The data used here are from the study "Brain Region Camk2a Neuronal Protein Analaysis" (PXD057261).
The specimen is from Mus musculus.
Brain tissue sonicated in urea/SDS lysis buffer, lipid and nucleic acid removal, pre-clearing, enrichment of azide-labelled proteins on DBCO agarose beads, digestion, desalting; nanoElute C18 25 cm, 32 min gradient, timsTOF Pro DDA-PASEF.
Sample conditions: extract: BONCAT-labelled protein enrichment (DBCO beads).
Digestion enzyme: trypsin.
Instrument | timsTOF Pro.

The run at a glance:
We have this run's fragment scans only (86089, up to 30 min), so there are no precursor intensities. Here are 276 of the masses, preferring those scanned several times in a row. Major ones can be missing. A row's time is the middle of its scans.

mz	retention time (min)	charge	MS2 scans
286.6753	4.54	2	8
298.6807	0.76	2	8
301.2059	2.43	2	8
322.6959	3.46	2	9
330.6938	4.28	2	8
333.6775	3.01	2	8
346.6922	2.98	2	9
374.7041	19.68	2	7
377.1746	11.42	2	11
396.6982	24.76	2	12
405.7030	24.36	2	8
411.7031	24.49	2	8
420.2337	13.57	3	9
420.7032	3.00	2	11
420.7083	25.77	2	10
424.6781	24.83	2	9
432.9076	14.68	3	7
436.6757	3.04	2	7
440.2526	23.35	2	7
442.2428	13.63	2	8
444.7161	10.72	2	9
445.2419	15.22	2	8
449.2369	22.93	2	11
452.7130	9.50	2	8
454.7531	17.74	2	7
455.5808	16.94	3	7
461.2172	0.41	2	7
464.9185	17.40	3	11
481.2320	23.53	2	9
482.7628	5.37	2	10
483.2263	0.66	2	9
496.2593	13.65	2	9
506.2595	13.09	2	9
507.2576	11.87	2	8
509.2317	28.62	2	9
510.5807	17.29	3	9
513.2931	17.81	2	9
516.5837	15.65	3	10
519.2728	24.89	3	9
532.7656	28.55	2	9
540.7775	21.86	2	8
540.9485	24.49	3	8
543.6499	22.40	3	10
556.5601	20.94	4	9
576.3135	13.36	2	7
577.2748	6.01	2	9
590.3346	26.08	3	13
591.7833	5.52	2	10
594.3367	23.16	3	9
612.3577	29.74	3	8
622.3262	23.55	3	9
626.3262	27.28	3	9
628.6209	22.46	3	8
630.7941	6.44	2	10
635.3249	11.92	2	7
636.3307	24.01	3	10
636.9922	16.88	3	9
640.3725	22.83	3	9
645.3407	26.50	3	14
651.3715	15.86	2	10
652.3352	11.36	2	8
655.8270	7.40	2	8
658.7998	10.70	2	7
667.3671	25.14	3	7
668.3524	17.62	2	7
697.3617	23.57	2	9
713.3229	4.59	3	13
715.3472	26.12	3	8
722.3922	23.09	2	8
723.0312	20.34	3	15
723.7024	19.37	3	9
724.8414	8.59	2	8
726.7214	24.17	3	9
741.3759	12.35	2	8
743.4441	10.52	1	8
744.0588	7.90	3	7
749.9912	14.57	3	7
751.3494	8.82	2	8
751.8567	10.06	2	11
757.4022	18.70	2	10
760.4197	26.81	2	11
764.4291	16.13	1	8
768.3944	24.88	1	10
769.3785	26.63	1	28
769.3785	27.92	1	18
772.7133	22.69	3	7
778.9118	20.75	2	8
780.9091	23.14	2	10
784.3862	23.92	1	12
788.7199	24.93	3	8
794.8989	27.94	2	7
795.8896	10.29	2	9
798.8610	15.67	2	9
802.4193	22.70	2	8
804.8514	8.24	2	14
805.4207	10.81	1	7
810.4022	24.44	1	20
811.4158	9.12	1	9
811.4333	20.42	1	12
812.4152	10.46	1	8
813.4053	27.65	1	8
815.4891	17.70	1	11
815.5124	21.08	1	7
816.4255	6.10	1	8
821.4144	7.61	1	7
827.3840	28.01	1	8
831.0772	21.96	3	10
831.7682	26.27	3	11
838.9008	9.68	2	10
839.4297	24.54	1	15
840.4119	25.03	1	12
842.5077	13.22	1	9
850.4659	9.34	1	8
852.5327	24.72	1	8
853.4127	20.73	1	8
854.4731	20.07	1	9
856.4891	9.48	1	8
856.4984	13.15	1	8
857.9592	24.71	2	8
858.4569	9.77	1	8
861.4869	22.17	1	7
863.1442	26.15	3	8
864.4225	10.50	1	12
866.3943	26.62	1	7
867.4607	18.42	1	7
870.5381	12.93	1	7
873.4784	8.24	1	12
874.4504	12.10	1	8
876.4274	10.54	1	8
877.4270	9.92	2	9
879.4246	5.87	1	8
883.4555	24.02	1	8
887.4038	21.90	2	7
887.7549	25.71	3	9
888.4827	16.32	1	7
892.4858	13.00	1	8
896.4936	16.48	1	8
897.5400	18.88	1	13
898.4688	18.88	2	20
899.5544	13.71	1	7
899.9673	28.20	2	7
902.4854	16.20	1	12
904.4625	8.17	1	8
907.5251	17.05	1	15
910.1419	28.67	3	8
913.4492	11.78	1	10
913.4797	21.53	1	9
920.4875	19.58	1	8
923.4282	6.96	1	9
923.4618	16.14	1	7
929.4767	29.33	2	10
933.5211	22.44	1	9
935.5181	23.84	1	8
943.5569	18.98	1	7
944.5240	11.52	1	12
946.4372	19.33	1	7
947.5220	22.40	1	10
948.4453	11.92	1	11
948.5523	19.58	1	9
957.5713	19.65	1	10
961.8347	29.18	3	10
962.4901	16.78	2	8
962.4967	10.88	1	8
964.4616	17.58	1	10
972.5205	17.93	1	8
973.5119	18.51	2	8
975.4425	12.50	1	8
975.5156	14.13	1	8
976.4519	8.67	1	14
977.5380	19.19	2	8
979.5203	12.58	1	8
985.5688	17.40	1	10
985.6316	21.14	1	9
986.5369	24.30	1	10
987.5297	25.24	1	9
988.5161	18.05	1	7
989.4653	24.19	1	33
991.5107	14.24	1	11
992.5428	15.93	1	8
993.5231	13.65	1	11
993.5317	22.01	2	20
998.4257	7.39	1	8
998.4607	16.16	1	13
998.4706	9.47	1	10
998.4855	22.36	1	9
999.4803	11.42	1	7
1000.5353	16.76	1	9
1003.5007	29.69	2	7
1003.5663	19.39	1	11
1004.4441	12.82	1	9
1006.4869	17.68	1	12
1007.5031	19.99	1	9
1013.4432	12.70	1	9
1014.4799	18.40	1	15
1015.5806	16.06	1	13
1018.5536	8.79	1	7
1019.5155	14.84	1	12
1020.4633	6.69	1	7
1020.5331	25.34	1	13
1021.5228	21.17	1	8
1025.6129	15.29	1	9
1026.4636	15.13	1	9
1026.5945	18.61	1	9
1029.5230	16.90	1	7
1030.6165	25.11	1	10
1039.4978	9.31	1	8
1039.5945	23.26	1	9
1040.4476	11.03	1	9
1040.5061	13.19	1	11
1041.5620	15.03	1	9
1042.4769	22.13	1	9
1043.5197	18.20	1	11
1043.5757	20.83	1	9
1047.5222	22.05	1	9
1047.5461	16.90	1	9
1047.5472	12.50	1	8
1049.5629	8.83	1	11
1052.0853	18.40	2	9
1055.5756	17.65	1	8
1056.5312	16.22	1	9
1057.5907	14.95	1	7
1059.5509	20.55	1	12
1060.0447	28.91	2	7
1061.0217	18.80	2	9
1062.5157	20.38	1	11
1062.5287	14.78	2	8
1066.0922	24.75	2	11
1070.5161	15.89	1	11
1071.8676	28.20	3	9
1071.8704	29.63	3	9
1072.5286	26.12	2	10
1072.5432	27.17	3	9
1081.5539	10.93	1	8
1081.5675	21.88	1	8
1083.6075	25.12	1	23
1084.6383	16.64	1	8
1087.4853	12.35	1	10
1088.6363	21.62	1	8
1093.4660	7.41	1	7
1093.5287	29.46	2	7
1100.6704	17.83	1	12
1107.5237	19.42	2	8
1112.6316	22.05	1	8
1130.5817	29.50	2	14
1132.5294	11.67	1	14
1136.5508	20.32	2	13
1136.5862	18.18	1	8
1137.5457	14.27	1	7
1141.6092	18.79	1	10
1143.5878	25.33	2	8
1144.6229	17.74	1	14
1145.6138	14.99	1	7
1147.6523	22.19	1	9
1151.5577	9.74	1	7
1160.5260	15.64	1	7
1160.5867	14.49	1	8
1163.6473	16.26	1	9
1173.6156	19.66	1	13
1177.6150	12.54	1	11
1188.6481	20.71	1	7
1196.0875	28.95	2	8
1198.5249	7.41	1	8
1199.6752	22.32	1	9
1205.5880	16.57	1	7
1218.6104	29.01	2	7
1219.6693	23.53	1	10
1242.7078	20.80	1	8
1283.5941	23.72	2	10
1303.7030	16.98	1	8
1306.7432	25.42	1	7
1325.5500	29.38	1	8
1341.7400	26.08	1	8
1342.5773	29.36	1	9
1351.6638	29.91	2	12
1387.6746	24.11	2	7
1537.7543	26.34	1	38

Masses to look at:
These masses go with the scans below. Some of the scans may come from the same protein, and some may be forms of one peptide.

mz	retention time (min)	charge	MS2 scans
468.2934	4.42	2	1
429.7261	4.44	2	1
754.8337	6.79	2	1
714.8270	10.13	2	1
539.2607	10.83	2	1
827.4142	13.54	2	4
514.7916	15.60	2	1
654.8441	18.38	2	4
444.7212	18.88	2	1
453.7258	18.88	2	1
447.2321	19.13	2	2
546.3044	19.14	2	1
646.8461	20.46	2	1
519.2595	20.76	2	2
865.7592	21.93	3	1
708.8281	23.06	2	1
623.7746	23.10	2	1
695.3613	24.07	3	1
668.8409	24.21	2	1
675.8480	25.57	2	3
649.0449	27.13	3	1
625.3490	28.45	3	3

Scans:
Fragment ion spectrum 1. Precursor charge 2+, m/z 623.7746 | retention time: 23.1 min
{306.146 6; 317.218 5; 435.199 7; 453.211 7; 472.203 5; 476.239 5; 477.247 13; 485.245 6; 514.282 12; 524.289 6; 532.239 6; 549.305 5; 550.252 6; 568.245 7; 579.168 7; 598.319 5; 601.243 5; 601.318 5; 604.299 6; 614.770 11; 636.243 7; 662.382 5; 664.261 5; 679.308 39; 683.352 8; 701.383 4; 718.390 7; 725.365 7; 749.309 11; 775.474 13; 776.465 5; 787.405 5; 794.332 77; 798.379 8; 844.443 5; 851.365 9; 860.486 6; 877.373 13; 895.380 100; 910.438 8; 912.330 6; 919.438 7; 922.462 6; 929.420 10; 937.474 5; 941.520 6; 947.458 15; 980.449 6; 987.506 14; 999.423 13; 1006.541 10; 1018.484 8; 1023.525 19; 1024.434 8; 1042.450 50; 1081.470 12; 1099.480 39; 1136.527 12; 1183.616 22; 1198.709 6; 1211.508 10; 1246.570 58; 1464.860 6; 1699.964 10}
Peptide candidates:
* FGFTDSDC[+57.0215]IGK (0.99)
From: Tryptophan--tRNA ligase, cytoplasmic (Wars1, P32921)
Matched peaks: 306.146 [int GFT]; 317.218 [y3]; 435.199 [b4-H2O]; 453.211 [b4]; 477.247 [y4]; 568.245 [b5]; 614.770 [parent-H2O++]; 679.308 [y6]; 794.332 [y7]; 877.373 [y8-H2O]; 895.380 [y8]; 912.330 [b8-H2O]; 1024.434 [y9-H2O]; 1042.450 [y9]; 1081.470 [y10-H2O]; 1099.480 [y10]

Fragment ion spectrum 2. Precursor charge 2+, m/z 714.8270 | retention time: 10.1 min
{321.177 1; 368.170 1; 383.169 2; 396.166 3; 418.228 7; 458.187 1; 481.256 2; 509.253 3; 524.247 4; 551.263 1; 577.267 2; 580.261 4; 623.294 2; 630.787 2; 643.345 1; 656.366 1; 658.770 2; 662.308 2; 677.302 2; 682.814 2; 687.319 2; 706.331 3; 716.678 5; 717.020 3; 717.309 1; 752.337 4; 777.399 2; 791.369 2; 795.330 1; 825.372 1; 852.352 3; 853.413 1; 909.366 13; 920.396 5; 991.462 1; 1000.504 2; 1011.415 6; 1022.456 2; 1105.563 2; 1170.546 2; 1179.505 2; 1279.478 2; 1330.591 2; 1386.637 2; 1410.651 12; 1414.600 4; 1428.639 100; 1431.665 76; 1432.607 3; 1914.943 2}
Peptide candidates:
* [-18.0106]-EFHLNESGDPSSK (0.35)
From: Protein SET (Set, Q9EQU5), if the peptide is right
Matched peaks: 321.177 [y3]; 368.170 [a3]; 396.166 [b3]; 418.228 [y4]; 481.256 [a4]; 509.253 [b4]; 577.267 [y11-NH3++]; 623.294 [b5]; 677.302 [y7]; 752.337 [b6]; 920.396 [y9]; 1011.415 [b9]; 1170.546 [y11]; 1428.639 [parent]

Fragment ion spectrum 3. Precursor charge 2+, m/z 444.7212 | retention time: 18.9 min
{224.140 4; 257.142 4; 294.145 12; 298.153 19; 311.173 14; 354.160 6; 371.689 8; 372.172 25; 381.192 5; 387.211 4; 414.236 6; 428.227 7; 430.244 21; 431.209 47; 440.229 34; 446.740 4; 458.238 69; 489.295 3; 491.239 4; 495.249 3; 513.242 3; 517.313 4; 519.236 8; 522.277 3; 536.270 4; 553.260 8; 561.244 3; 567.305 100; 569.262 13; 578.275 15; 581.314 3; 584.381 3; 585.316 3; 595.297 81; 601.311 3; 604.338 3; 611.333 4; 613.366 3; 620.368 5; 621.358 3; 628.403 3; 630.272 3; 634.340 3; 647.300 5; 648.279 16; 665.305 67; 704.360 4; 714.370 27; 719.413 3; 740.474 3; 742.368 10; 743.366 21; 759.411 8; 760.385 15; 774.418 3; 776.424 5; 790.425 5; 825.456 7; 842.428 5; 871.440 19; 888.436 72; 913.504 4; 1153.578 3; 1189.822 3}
Peptide candidates: unidentified

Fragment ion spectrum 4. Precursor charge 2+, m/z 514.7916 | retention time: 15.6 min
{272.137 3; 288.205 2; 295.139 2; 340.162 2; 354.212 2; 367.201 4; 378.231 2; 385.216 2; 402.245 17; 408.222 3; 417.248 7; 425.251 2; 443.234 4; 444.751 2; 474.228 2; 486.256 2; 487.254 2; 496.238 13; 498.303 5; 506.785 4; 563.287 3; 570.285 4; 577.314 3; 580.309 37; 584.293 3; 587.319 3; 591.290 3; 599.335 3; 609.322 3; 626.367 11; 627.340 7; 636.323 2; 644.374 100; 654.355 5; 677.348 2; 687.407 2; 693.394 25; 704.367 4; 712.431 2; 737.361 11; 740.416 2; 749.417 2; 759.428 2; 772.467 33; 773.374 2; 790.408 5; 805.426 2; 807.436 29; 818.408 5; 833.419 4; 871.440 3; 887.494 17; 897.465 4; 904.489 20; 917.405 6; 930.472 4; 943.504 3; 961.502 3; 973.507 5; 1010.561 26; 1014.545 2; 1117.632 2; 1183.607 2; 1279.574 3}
Peptide candidates:
* [+27.9949]-IDKELINR (0.85)
From: Tryptophan--tRNA ligase, cytoplasmic (Wars1, P32921)
Matched peaks: 272.137 [y2-NH3]; 367.201 [b3-H2O]; 385.216 [y3-NH3]; 402.245 [y3]; 486.256 [int DKEL]; 496.238 [b4-H2O]; 498.303 [y4-NH3]; 599.335 [a5]; 609.322 [b5-H2O]; 626.367 [y5-H2O]; 627.340 [b5]; 644.374 [y5]; 740.416 [b6]; 772.467 [y6]; 887.494 [y7]

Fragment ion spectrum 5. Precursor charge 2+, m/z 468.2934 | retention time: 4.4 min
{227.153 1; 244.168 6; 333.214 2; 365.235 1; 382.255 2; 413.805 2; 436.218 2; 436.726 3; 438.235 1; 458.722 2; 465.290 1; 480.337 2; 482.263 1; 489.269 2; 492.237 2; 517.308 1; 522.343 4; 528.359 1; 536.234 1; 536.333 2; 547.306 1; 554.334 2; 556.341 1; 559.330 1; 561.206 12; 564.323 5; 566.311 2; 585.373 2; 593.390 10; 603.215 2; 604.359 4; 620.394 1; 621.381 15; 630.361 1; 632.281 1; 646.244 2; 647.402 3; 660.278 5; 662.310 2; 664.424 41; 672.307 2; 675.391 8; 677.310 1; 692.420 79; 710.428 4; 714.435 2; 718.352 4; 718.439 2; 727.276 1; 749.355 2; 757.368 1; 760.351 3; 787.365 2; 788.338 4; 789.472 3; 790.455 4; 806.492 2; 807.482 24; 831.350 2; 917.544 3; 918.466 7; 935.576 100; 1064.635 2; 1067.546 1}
Peptide candidates:
* KPRPAAAPK (0.99)
From: Protein SET (Set, Q9EQU5)
Matched peaks: 244.168 [y2]; 382.255 [b3]; 554.334 [y6]; 564.323 [int PRPAAA]; 593.390 [a6]; 604.359 [b6-NH3]; 621.381 [b6]; 664.424 [a7]; 675.391 [b7-NH3]; 692.420 [b7]; 710.428 [y7]; 789.472 [b8]; 790.455 [y8-NH3]; 807.482 [y8]; 935.576 [parent]

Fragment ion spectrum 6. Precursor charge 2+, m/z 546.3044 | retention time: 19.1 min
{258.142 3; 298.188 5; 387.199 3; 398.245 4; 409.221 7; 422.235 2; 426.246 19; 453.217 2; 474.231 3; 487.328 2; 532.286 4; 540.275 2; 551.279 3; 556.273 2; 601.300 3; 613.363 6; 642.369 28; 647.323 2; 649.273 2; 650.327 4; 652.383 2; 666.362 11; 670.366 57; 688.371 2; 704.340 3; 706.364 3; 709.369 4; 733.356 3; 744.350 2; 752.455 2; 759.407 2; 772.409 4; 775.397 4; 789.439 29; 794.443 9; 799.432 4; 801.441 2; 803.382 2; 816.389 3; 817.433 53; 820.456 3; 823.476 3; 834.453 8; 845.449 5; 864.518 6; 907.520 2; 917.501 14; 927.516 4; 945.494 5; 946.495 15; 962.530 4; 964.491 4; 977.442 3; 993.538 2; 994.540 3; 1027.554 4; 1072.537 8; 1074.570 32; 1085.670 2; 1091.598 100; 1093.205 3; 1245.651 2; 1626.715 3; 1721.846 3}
Peptide candidates:
* [+27.9949]-LRQPFFQK (0.75)
From: Protein SET (Set, Q9EQU5), if the peptide is right
Matched peaks: 258.142 [y2-NH3]; 298.188 [b2]; 409.221 [b6++]; 422.235 [y3]; 426.246 [b3]; 642.369 [a5]; 666.362 [y5]; 670.366 [b5]; 789.439 [a6]; 799.432 [b6-H2O]; 817.433 [b6]; 917.501 [a7]; 945.494 [b7]; 1091.598 [parent]

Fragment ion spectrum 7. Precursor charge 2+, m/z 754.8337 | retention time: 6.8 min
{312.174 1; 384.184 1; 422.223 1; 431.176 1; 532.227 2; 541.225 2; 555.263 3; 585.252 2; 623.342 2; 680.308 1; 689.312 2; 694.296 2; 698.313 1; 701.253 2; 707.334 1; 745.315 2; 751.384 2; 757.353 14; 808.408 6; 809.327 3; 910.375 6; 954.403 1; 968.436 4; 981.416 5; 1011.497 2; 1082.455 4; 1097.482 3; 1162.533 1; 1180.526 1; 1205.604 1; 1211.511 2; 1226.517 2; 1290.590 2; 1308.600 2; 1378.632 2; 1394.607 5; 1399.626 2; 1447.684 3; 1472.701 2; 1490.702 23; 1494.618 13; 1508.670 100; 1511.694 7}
Peptide candidates:
* GGPAEEC[+57.0215]GPVNEHR (0.90)
From: Metabotropic glutamate receptor 2 (Grm2, Q14BI2)
Matched peaks: 312.174 [y2]; 541.225 [b6]; 555.263 [y4]; 701.253 [b7]; 751.384 [y6]; 808.408 [y7]; 954.403 [b10]; 968.436 [y8]; 1097.482 [y9]; 1226.517 [y10]; 1394.607 [y12]

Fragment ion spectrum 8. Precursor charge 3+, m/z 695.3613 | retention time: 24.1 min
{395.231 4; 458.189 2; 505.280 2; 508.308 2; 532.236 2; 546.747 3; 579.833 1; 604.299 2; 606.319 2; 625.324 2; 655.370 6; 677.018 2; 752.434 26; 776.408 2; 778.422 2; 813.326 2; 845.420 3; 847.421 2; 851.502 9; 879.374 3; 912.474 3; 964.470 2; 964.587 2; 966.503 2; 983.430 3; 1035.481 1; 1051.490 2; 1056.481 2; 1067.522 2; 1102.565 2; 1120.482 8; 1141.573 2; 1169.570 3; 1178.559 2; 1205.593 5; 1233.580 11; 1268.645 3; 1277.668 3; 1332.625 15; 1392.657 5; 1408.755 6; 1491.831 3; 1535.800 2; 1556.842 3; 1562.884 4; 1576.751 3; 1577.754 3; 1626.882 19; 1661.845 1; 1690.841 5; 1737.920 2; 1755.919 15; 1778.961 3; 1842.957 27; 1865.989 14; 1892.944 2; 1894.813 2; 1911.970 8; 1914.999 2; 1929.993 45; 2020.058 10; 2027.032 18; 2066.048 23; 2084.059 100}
Peptide candidates:
* GPSSEAM[+15.9949]HLGHLVPFIFTK (0.99)
From: Tryptophan--tRNA ligase, cytoplasmic (Wars1, P32921)
Matched peaks: 395.231 [y3]; 458.189 [b5]; 505.280 [int PFIF]; 508.308 [y4]; 579.833 [y10++]; 655.370 [y5]; 752.434 [y6]; 778.422 [y13++]; 813.326 [b8]; 845.420 [b16++]; 851.502 [y7]; 964.587 [y8]; 983.430 [b10]; 1056.481 [b11-CH4SO]; 1120.482 [b11]; 1169.570 [b12-CH4SO]; 1233.580 [b12]; 1268.645 [b13-CH4SO]; 1332.625 [b13]; 1562.884 [y14-CH4SO]; 1576.751 [b15]; 1577.754 [b15 M+1]; 1626.882 [y14]; 1737.920 [y15-H2O]; 1755.919 [y15]; 1778.961 [y16-CH4SO]; 1842.957 [y16]; 1865.989 [y17-CH4SO]; 1911.970 [y17-H2O]; 1929.993 [y17]; 2027.032 [y18]; 2084.059 [parent]

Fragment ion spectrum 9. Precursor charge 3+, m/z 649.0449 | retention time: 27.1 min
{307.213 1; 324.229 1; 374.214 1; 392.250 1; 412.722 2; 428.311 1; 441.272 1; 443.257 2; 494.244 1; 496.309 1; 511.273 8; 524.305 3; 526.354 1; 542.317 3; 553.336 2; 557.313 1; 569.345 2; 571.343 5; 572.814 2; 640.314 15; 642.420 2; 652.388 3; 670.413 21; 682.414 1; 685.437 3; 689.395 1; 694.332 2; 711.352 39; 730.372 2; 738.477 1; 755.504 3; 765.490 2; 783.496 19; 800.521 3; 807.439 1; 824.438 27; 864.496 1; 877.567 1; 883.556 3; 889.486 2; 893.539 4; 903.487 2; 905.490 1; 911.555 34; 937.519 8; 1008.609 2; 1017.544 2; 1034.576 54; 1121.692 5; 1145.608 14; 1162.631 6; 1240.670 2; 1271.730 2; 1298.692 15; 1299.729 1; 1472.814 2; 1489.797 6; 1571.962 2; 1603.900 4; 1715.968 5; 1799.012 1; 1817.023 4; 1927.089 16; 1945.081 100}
Peptide candidates:
* KTLIDVLQPLIAEHQAR (0.99)
From: Tryptophan--tRNA ligase, cytoplasmic (Wars1, P32921)
Matched peaks: 324.229 [int PLI]; 374.214 [y3]; 392.250 [b7++]; 412.722 [y7++]; 441.272 [int LIDV]; 494.244 [y4-NH3]; 511.273 [y4]; 524.305 [int PLIAE]; 553.336 [b5-H2O]; 571.343 [b5]; 572.814 [y10-H2O++]; 640.314 [y5]; 642.420 [a6]; 670.413 [b6]; 694.332 [y6-NH3]; 711.352 [y6]; 755.504 [a7]; 765.490 [b7-H2O]; 783.496 [b7]; 824.438 [y7]; 883.556 [a8]; 893.539 [b8-H2O]; 911.555 [b8]; 937.519 [y8]; 1008.609 [b9]; 1017.544 [y9-NH3]; 1034.576 [y9]; 1121.692 [b10]; 1145.608 [y10-NH3]; 1162.631 [y10]; 1489.797 [y13]; 1715.968 [y15]; 1799.012 [y16-H2O]; 1817.023 [y16]

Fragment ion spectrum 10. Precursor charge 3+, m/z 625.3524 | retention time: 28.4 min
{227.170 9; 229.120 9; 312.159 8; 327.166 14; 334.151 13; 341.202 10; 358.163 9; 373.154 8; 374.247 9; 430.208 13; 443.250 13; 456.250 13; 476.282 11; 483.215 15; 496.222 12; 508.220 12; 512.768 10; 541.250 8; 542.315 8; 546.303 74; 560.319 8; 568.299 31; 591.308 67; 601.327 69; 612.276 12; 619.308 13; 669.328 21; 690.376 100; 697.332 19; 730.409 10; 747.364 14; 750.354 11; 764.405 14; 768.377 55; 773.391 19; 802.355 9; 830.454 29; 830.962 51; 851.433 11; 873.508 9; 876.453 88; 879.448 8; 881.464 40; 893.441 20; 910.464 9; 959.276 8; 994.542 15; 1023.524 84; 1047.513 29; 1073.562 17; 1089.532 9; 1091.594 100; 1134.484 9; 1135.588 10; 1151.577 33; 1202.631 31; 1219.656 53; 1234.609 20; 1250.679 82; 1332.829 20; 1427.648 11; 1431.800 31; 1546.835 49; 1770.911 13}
Peptide candidates:
* TLIDVLQPLIAEH[+57.0215]QAR (0.70)
From: Tryptophan--tRNA ligase, cytoplasmic (Wars1, P32921), if the peptide is right
Matched peaks: 443.250 [b4]; 542.315 [b5]; 546.303 [y9++]; 568.299 [y4]; 601.327 [y10-H2O++]; 697.332 [y5]; 750.354 [y6-H2O]; 768.377 [y6]; 830.454 [y14++]; 830.962 [y14++ M+1]; 881.464 [y7]; 994.542 [y8]; 1091.594 [y9]; 1202.631 [y10-NH3]; 1219.656 [y10]; 1431.800 [y12]; 1546.835 [y13]

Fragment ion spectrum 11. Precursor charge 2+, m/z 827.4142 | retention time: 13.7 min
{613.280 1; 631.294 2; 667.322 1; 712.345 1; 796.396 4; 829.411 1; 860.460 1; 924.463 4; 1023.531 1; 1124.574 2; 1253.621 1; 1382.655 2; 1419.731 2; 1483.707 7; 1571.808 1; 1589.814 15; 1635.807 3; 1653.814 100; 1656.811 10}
Peptide candidates:
* AVTEETVKEFM[+15.9949]TPR (0.90)
From: Tryptophan--tRNA ligase, cytoplasmic (Wars1, P32921)
Matched peaks: 613.280 [b6-H2O]; 631.294 [b6]; 667.322 [y5]; 712.345 [b7-H2O]; 860.460 [y7-CH4SO]; 924.463 [y7]; 1023.531 [y8]; 1124.574 [y9]; 1253.621 [y10]; 1382.655 [b12]; 1483.707 [y12]; 1653.814 [parent]

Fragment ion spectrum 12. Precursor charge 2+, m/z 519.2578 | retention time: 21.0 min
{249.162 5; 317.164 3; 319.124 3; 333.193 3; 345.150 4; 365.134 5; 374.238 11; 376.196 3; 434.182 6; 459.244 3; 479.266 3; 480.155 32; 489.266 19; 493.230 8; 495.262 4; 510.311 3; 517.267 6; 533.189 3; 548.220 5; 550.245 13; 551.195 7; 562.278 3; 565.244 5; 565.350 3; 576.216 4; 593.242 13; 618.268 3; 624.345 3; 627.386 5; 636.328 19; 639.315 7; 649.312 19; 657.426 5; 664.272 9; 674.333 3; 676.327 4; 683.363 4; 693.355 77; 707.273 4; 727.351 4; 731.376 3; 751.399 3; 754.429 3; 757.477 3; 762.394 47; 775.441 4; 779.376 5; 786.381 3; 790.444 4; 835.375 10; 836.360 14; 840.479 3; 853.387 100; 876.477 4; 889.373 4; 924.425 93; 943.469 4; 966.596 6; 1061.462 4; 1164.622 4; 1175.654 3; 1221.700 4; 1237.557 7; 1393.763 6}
Peptide candidates:
* IAC[+57.0215]GFDINK (0.99)
From: Tryptophan--tRNA ligase, cytoplasmic (Wars1, P32921)
Matched peaks: 317.164 [a3]; 374.238 [y3]; 480.155 [int C[+57.0215]GFD]; 489.266 [y4]; 636.328 [y5]; 664.272 [b6]; 676.327 [y6-NH3]; 693.355 [y6]; 835.375 [y7-H2O]; 836.360 [y7-NH3]; 853.387 [y7]; 924.425 [y8]

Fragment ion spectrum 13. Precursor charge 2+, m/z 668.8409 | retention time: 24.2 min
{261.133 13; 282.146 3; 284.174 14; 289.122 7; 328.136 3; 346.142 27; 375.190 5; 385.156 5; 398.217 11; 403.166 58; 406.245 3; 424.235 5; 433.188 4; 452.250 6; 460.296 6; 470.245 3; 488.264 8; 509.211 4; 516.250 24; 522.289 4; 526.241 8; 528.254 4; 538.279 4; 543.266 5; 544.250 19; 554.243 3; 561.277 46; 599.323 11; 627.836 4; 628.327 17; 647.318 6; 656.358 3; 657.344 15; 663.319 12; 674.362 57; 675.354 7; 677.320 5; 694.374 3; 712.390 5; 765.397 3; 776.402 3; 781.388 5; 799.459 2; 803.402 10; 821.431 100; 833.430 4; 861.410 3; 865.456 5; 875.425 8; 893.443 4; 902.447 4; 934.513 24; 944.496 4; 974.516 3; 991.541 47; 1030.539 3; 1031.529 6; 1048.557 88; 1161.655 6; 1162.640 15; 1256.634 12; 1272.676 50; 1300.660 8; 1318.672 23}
Peptide candidates:
* [+27.9949]-M[+15.9949]IGGLFIYNHK (0.90)
From: AP-2 complex subunit mu (Ap2m1, P84091)
Matched peaks: 282.146 [b3-CH4SO]; 284.174 [y2]; 289.122 [b2]; 328.136 [b3-H2O]; 346.142 [b3]; 385.156 [b4-H2O]; 398.217 [y3]; 403.166 [b4]; 452.250 [b5-CH4SO]; 516.250 [b5]; 528.254 [int IYNH]; 543.266 [y4-H2O]; 544.250 [y4-NH3]; 561.277 [y4]; 599.323 [b6-CH4SO]; 657.344 [y5-NH3]; 663.319 [b6]; 674.362 [y5]; 776.402 [b7]; 821.431 [y6]; 934.513 [y7]; 974.516 [y8-NH3]; 991.541 [y8]; 1031.529 [y9-NH3]; 1048.557 [y9]; 1161.655 [y10]

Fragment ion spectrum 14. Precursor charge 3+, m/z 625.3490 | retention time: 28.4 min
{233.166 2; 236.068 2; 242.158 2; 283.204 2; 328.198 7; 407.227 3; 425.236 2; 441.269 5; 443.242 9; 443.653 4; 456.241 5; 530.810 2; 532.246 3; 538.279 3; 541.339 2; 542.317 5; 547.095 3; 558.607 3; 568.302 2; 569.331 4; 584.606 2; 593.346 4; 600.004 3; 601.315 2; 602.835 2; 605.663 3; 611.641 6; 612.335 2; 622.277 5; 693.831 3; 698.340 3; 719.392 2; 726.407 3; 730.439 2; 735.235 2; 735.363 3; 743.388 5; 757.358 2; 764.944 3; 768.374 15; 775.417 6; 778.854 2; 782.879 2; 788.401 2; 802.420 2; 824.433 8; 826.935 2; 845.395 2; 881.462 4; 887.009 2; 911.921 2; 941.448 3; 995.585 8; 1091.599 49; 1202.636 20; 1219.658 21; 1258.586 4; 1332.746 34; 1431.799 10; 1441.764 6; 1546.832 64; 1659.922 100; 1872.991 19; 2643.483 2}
Peptide candidates:
* TLIDVLQPLIAEH[+57.0215]QAR (0.35)
From: Tryptophan--tRNA ligase, cytoplasmic (Wars1, P32921), if the peptide is right
Matched peaks: 425.236 [b4-H2O]; 441.269 [int LIDV]; 443.242 [b4]; 542.317 [b5]; 568.302 [y4]; 601.315 [y10-H2O++]; 768.374 [y6]; 881.462 [y7]; 887.009 [y15++]; 1091.599 [y9]; 1202.636 [y10-NH3]; 1219.658 [y10]; 1332.746 [y11]; 1431.799 [y12]; 1546.832 [y13]; 1659.922 [y14]

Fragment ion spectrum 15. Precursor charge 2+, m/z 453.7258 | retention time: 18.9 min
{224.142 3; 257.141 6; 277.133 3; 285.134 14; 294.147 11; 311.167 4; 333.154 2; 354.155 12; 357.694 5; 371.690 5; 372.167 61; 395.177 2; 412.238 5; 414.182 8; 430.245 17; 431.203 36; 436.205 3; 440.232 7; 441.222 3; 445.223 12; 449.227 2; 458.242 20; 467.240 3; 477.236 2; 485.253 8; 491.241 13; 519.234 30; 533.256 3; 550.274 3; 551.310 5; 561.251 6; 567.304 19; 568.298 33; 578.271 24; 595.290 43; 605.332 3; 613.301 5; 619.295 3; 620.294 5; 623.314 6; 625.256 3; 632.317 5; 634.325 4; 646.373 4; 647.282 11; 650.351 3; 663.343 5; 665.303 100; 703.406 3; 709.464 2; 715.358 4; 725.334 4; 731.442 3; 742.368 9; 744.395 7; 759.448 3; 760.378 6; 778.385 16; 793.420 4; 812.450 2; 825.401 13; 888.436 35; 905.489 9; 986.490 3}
Peptide candidates:
* QLSFHFQ (0.99)
From: Tryptophan--tRNA ligase, cytoplasmic (Wars1, P32921)
Matched peaks: 224.142 [b2-H2O]; 257.141 [int FH-CO]; 285.134 [int FH]; 294.147 [y2]; 311.167 [b3-H2O]; 333.154 [y5++]; 354.155 [int SFH-H2O]; 371.690 [b6-H2O++]; 372.167 [int SFH]; 414.182 [y3-NH3]; 431.203 [y3]; 458.242 [b4-H2O]; 485.253 [int LSFH]; 519.234 [int SFHF]; 561.251 [y4-NH3]; 578.271 [y4]; 595.290 [b5-H2O]; 613.301 [b5]; 665.303 [y5]; 742.368 [b6-H2O]; 760.378 [b6]; 778.385 [y6]

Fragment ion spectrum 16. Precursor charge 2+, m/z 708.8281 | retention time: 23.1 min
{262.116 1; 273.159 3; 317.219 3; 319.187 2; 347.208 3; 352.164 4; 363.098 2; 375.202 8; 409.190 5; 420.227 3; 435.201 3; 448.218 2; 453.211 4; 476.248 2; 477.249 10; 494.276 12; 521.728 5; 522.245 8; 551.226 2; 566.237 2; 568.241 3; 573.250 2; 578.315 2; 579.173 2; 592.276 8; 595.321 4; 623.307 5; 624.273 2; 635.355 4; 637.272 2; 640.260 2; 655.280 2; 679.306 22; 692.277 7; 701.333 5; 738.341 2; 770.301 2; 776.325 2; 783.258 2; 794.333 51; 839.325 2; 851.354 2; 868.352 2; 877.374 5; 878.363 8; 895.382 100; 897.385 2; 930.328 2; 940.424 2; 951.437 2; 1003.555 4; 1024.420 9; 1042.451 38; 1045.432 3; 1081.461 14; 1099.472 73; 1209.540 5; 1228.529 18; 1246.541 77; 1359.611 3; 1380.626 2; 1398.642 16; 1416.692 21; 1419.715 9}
Against scan 1, the neutral mass is about 170.11 Da heavier. Recurring here: scan 1's y3, y4, y6, y7, y8, y9 and y10. Moved by the same mass: that scan's b5 to 738.341 (b7 here).
Peptide candidates:
* GIFGFTDSDC[+57.0215]IGK (0.99)
From: Tryptophan--tRNA ligase, cytoplasmic (Wars1, P32921)
Matched peaks: 317.219 [y3]; 347.208 [a4]; 352.164 [int FGF]; 363.098 [int SDC[+57.0215]]; 375.202 [b4]; 453.211 [int FGFT]; 477.249 [y4]; 521.728 [y9++]; 592.276 [y5]; 679.306 [y6]; 738.341 [b7]; 776.325 [y7-H2O]; 794.333 [y7]; 877.374 [y8-H2O]; 878.363 [y8-NH3]; 895.382 [y8]; 1042.451 [y9]; 1081.461 [y10-H2O]; 1099.472 [y10]; 1228.529 [y11-H2O]; 1246.541 [y11]; 1359.611 [y12]

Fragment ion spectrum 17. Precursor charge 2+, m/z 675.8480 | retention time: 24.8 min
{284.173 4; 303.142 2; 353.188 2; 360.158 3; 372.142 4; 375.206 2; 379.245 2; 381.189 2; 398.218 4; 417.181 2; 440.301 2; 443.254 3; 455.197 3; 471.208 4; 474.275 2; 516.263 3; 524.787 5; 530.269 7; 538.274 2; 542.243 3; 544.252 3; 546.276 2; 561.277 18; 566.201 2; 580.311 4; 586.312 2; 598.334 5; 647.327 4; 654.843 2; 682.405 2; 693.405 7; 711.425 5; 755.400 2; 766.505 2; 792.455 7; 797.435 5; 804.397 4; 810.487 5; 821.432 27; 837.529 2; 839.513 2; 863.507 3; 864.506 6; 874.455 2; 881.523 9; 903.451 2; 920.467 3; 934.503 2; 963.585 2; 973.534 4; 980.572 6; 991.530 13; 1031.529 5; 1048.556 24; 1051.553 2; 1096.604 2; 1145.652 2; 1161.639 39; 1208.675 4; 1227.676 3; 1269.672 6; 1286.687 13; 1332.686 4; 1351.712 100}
Relative to scan 13, the neutral mass is about 14.01 Da heavier. Shared peaks include that scan's y2, y3, y4, y6, y7, y8, y9 and y10. Shifted by that mass: scan 13's b2 to 303.142, b3 to 360.158, b4 to 417.181, b5 to 530.269.
Peptide candidates:
* [+42.0106]-M[+15.9949]IGGLFIYNHK (0.99)
From: AP-2 complex subunit mu (Ap2m1, P84091)
Matched peaks: 284.173 [y2]; 303.142 [b2]; 360.158 [b3]; 375.206 [int GGLF]; 381.189 [y3-NH3]; 398.218 [y3]; 417.181 [b4]; 516.263 [y9-NH3++]; 524.787 [y9++]; 530.269 [b5]; 544.252 [y4-NH3]; 561.277 [y4]; 804.397 [y6-NH3]; 821.432 [y6]; 934.503 [y7]; 991.530 [y8]; 1031.529 [y9-NH3]; 1048.556 [y9]; 1161.639 [y10]

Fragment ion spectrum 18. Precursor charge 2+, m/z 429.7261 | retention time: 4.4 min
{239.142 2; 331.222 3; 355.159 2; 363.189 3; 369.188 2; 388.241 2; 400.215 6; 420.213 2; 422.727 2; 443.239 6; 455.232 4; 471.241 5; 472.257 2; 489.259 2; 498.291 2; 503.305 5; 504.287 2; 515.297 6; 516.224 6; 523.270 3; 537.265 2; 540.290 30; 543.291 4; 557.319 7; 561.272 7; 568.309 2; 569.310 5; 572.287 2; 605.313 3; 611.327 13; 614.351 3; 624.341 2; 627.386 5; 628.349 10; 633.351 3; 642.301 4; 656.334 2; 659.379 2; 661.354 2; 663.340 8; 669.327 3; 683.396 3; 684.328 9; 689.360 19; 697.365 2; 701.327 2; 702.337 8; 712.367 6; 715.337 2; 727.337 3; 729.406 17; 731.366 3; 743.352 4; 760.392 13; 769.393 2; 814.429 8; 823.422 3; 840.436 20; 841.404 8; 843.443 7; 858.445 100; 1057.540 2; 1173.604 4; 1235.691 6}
Peptide candidates:
* ETAPERR (0.98)
From: Metabotropic glutamate receptor 2 (Grm2, Q14BI2)
Matched peaks: 331.222 [y2]; 443.239 [y3-NH3]; 540.290 [y4-NH3]; 557.319 [y4]; 611.327 [y5-NH3]; 628.349 [y5]; 684.328 [b6]; 729.406 [y6]; 858.445 [parent]

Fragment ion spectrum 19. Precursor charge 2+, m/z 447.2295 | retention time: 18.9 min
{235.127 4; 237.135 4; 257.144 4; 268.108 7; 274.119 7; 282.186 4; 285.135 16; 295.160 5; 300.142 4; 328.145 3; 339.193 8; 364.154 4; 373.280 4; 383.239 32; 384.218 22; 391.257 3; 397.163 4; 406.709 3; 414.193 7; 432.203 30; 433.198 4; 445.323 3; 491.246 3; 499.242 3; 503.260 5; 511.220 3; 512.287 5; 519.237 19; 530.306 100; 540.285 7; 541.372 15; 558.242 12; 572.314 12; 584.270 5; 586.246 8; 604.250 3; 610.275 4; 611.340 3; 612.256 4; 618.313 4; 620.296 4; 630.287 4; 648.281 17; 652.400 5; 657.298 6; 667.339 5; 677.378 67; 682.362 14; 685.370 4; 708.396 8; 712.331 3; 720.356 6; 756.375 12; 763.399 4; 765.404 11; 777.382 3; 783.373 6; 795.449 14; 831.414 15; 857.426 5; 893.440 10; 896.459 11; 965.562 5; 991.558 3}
Peptide candidates:
* [+27.9949]-TSFFHVK (0.70)
* TS[+27.9949]FFHVK (0.05)
* T[+27.9949]SFFHVK (0.05)
Too few site-determining ions to place the modification firmly.
From: AP-2 complex subunit mu (Ap2m1, P84091)
Matched peaks under the best match: 257.144 [y4-NH3++]; 339.193 [y5++]; 364.154 [b3]; 383.239 [y3]; 432.203 [int FFH]; 511.220 [b4]; 519.237 [int SFFH]; 530.306 [y4]; 648.281 [b5]; 677.378 [y5]

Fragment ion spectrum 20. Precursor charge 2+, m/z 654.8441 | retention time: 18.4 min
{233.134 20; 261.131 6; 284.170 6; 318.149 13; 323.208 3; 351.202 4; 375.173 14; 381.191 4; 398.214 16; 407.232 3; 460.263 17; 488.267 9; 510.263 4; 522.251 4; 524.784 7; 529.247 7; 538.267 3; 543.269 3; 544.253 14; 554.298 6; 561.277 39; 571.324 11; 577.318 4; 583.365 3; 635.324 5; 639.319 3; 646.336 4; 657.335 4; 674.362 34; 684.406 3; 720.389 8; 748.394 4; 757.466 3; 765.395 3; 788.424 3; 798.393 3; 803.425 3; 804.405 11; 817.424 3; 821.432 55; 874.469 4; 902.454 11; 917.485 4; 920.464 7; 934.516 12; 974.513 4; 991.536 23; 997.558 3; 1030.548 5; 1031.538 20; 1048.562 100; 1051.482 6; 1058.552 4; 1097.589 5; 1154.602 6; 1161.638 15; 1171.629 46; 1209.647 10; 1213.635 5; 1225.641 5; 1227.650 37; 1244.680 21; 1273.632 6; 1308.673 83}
Compared with scan 13, the neutral mass is about 27.99 Da lighter. Shared peaks include that scan's y3, y4, y5, y6, y7, y8, y9 and y10. Shifted by that mass: scan 13's b2 to 261.131, b3 to 318.149, b4 to 375.173, b6 to 635.324, b7 to 748.394.
Peptide candidates:
* M[+15.9949]IGGLFIYNHK (0.99)
From: AP-2 complex subunit mu (Ap2m1, P84091)
Matched peaks: 233.134 [a2]; 261.131 [b2]; 284.170 [y2]; 318.149 [b3]; 375.173 [b4]; 381.191 [y3-NH3]; 398.214 [y3]; 524.784 [y9++]; 538.267 [int FIYN]; 543.269 [y4-H2O]; 544.253 [y4-NH3]; 561.277 [y4]; 571.324 [b6-CH4SO]; 635.324 [b6]; 646.336 [parent-NH3++]; 657.335 [y5-NH3]; 674.362 [y5]; 684.406 [b7-CH4SO]; 748.394 [b7]; 804.405 [y6-NH3]; 821.432 [y6]; 917.485 [y7-NH3]; 934.516 [y7]; 974.513 [y8-NH3]; 991.536 [y8]; 1031.538 [y9-NH3]; 1048.562 [y9]; 1161.638 [y10]; 1308.673 [parent]

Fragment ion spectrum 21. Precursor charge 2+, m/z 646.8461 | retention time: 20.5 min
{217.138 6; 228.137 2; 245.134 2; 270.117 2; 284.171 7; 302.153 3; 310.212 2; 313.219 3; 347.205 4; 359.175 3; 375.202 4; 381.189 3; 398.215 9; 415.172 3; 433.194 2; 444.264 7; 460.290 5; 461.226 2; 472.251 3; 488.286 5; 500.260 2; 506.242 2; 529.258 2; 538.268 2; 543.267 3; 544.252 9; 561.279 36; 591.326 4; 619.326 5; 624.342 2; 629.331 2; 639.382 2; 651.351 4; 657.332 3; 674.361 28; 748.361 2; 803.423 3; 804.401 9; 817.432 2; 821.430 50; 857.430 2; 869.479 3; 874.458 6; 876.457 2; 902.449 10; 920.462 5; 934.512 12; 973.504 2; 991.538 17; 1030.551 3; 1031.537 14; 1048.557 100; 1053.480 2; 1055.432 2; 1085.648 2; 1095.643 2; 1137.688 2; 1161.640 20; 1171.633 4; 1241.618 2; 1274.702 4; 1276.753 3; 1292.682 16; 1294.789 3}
Against scan 20, the neutral mass is about 16.00 Da lighter. Recurring here: scan 20's y3, y4, y5, y6, y7, y8, y9 and y10. Shifted by that mass: scan 20's b2 to 245.134, b3 to 302.153, b4 to 359.175, b6 to 619.326.
Peptide candidates:
* MIGGLFIYNHK (0.99)
From: AP-2 complex subunit mu (Ap2m1, P84091)
Matched peaks: 217.138 [a2]; 245.134 [b2]; 284.171 [y2]; 302.153 [b3]; 359.175 [b4]; 375.202 [int GGLF]; 381.189 [y3-NH3]; 398.215 [y3]; 415.172 [int YNH]; 538.268 [int FIYN]; 543.267 [y4-H2O]; 544.252 [y4-NH3]; 561.279 [y4]; 619.326 [b6]; 657.332 [y5-NH3]; 674.361 [y5]; 804.401 [y6-NH3]; 821.430 [y6]; 934.512 [y7]; 991.538 [y8]; 1031.537 [y9-NH3]; 1048.557 [y9]; 1161.640 [y10]; 1292.682 [parent]

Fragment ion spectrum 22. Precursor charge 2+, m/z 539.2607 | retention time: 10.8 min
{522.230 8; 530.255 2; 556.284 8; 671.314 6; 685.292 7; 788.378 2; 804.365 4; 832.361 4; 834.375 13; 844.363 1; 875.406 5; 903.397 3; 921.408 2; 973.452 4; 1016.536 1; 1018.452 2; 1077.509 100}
Peptide candidates:
* SRYDYFAR (0.99)
From: Metabotropic glutamate receptor 2 (Grm2, Q14BI2) (or a close relative)
Matched peaks: 522.230 [b4]; 530.255 [parent-H2O++]; 556.284 [y4]; 671.314 [y5]; 685.292 [b5]; 804.365 [a6]; 832.361 [b6]; 834.375 [y6]; 875.406 [a7]; 903.397 [b7]; 973.452 [y7-NH3]; 1077.509 [parent]

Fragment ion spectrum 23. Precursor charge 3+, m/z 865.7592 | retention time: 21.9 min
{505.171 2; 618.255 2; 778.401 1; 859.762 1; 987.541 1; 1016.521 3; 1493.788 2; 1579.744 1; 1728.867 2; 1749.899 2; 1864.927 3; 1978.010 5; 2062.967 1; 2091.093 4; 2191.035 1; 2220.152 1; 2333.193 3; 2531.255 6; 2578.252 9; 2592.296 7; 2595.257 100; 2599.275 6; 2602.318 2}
Peptide candidates:
* DM[+15.9949]NQILDAYENKKPFYLYTGR (0.90)
From: Tryptophan--tRNA ligase, cytoplasmic (Wars1, P32921)
Matched peaks: 505.171 [b4]; 618.255 [b5]; 778.401 [y19+++]; 859.762 [parent-H2O+++]; 1016.521 [y8]; 1579.744 [b13]; 1749.899 [y14]; 1864.927 [y15]; 1978.010 [y16]; 2091.093 [y17]; 2333.193 [y19]; 2595.257 [parent]

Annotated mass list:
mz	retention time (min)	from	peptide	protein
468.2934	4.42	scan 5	KPRPAAAPK	Set
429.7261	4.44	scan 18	ETAPERR	Grm2
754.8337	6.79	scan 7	GGPAEEC[+57.0215]GPVNEHR	Grm2
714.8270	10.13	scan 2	[-18.0106]-EFHLNESGDPSSK (only a guess)	Set, if the peptide is right
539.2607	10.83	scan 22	SRYDYFAR	Grm2 (or a close relative)
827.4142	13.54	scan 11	AVTEETVKEFM[+15.9949]TPR	Wars1
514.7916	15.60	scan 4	[+27.9949]-IDKELINR	Wars1
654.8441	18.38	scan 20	M[+15.9949]IGGLFIYNHK	Ap2m1
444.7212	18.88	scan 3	unassigned	-
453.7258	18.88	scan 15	QLSFHFQ	Wars1
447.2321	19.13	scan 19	[+27.9949]-TSFFHVK (site uncertain)	Ap2m1
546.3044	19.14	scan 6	[+27.9949]-LRQPFFQK (uncertain)	Set, if the peptide is right
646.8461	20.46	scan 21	MIGGLFIYNHK	Ap2m1
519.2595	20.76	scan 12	IAC[+57.0215]GFDINK	Wars1
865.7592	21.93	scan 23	DM[+15.9949]NQILDAYENKKPFYLYTGR	Wars1
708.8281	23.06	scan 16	GIFGFTDSDC[+57.0215]IGK	Wars1
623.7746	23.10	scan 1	FGFTDSDC[+57.0215]IGK	Wars1
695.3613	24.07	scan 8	GPSSEAM[+15.9949]HLGHLVPFIFTK	Wars1
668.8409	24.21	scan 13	[+27.9949]-M[+15.9949]IGGLFIYNHK	Ap2m1
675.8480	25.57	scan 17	[+42.0106]-M[+15.9949]IGGLFIYNHK	Ap2m1
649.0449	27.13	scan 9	KTLIDVLQPLIAEHQAR	Wars1
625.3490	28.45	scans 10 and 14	TLIDVLQPLIAEH[+57.0215]QAR (uncertain)	Wars1, if the peptide is right

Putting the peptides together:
- Scans 1, 4, 8, 9, 11, 12, 15, 16 and 23: 9 peptides of Tryptophan--tRNA ligase, cytoplasmic (Wars1, P32921). These scans cover residues 116-123, 146-185, 227-235, 269-281, 436-452 and 455-475 of its 481 residues. Scans 10 and 14 may belong here too.
- Scans 7, 18 and 22: 3 peptides of Metabotropic glutamate receptor 2 (Grm2, Q14BI2). These scans cover residues 44-57, 176-183 and 708-714 of its 872 residues. 1 of the peptides could also come from a close relative.
- Scans 13, 17, 19, 20 and 21: 2 peptides of AP-2 complex subunit mu (Ap2m1, P84091). These scans cover residues 1-11 and 53-59 of its 435 residues.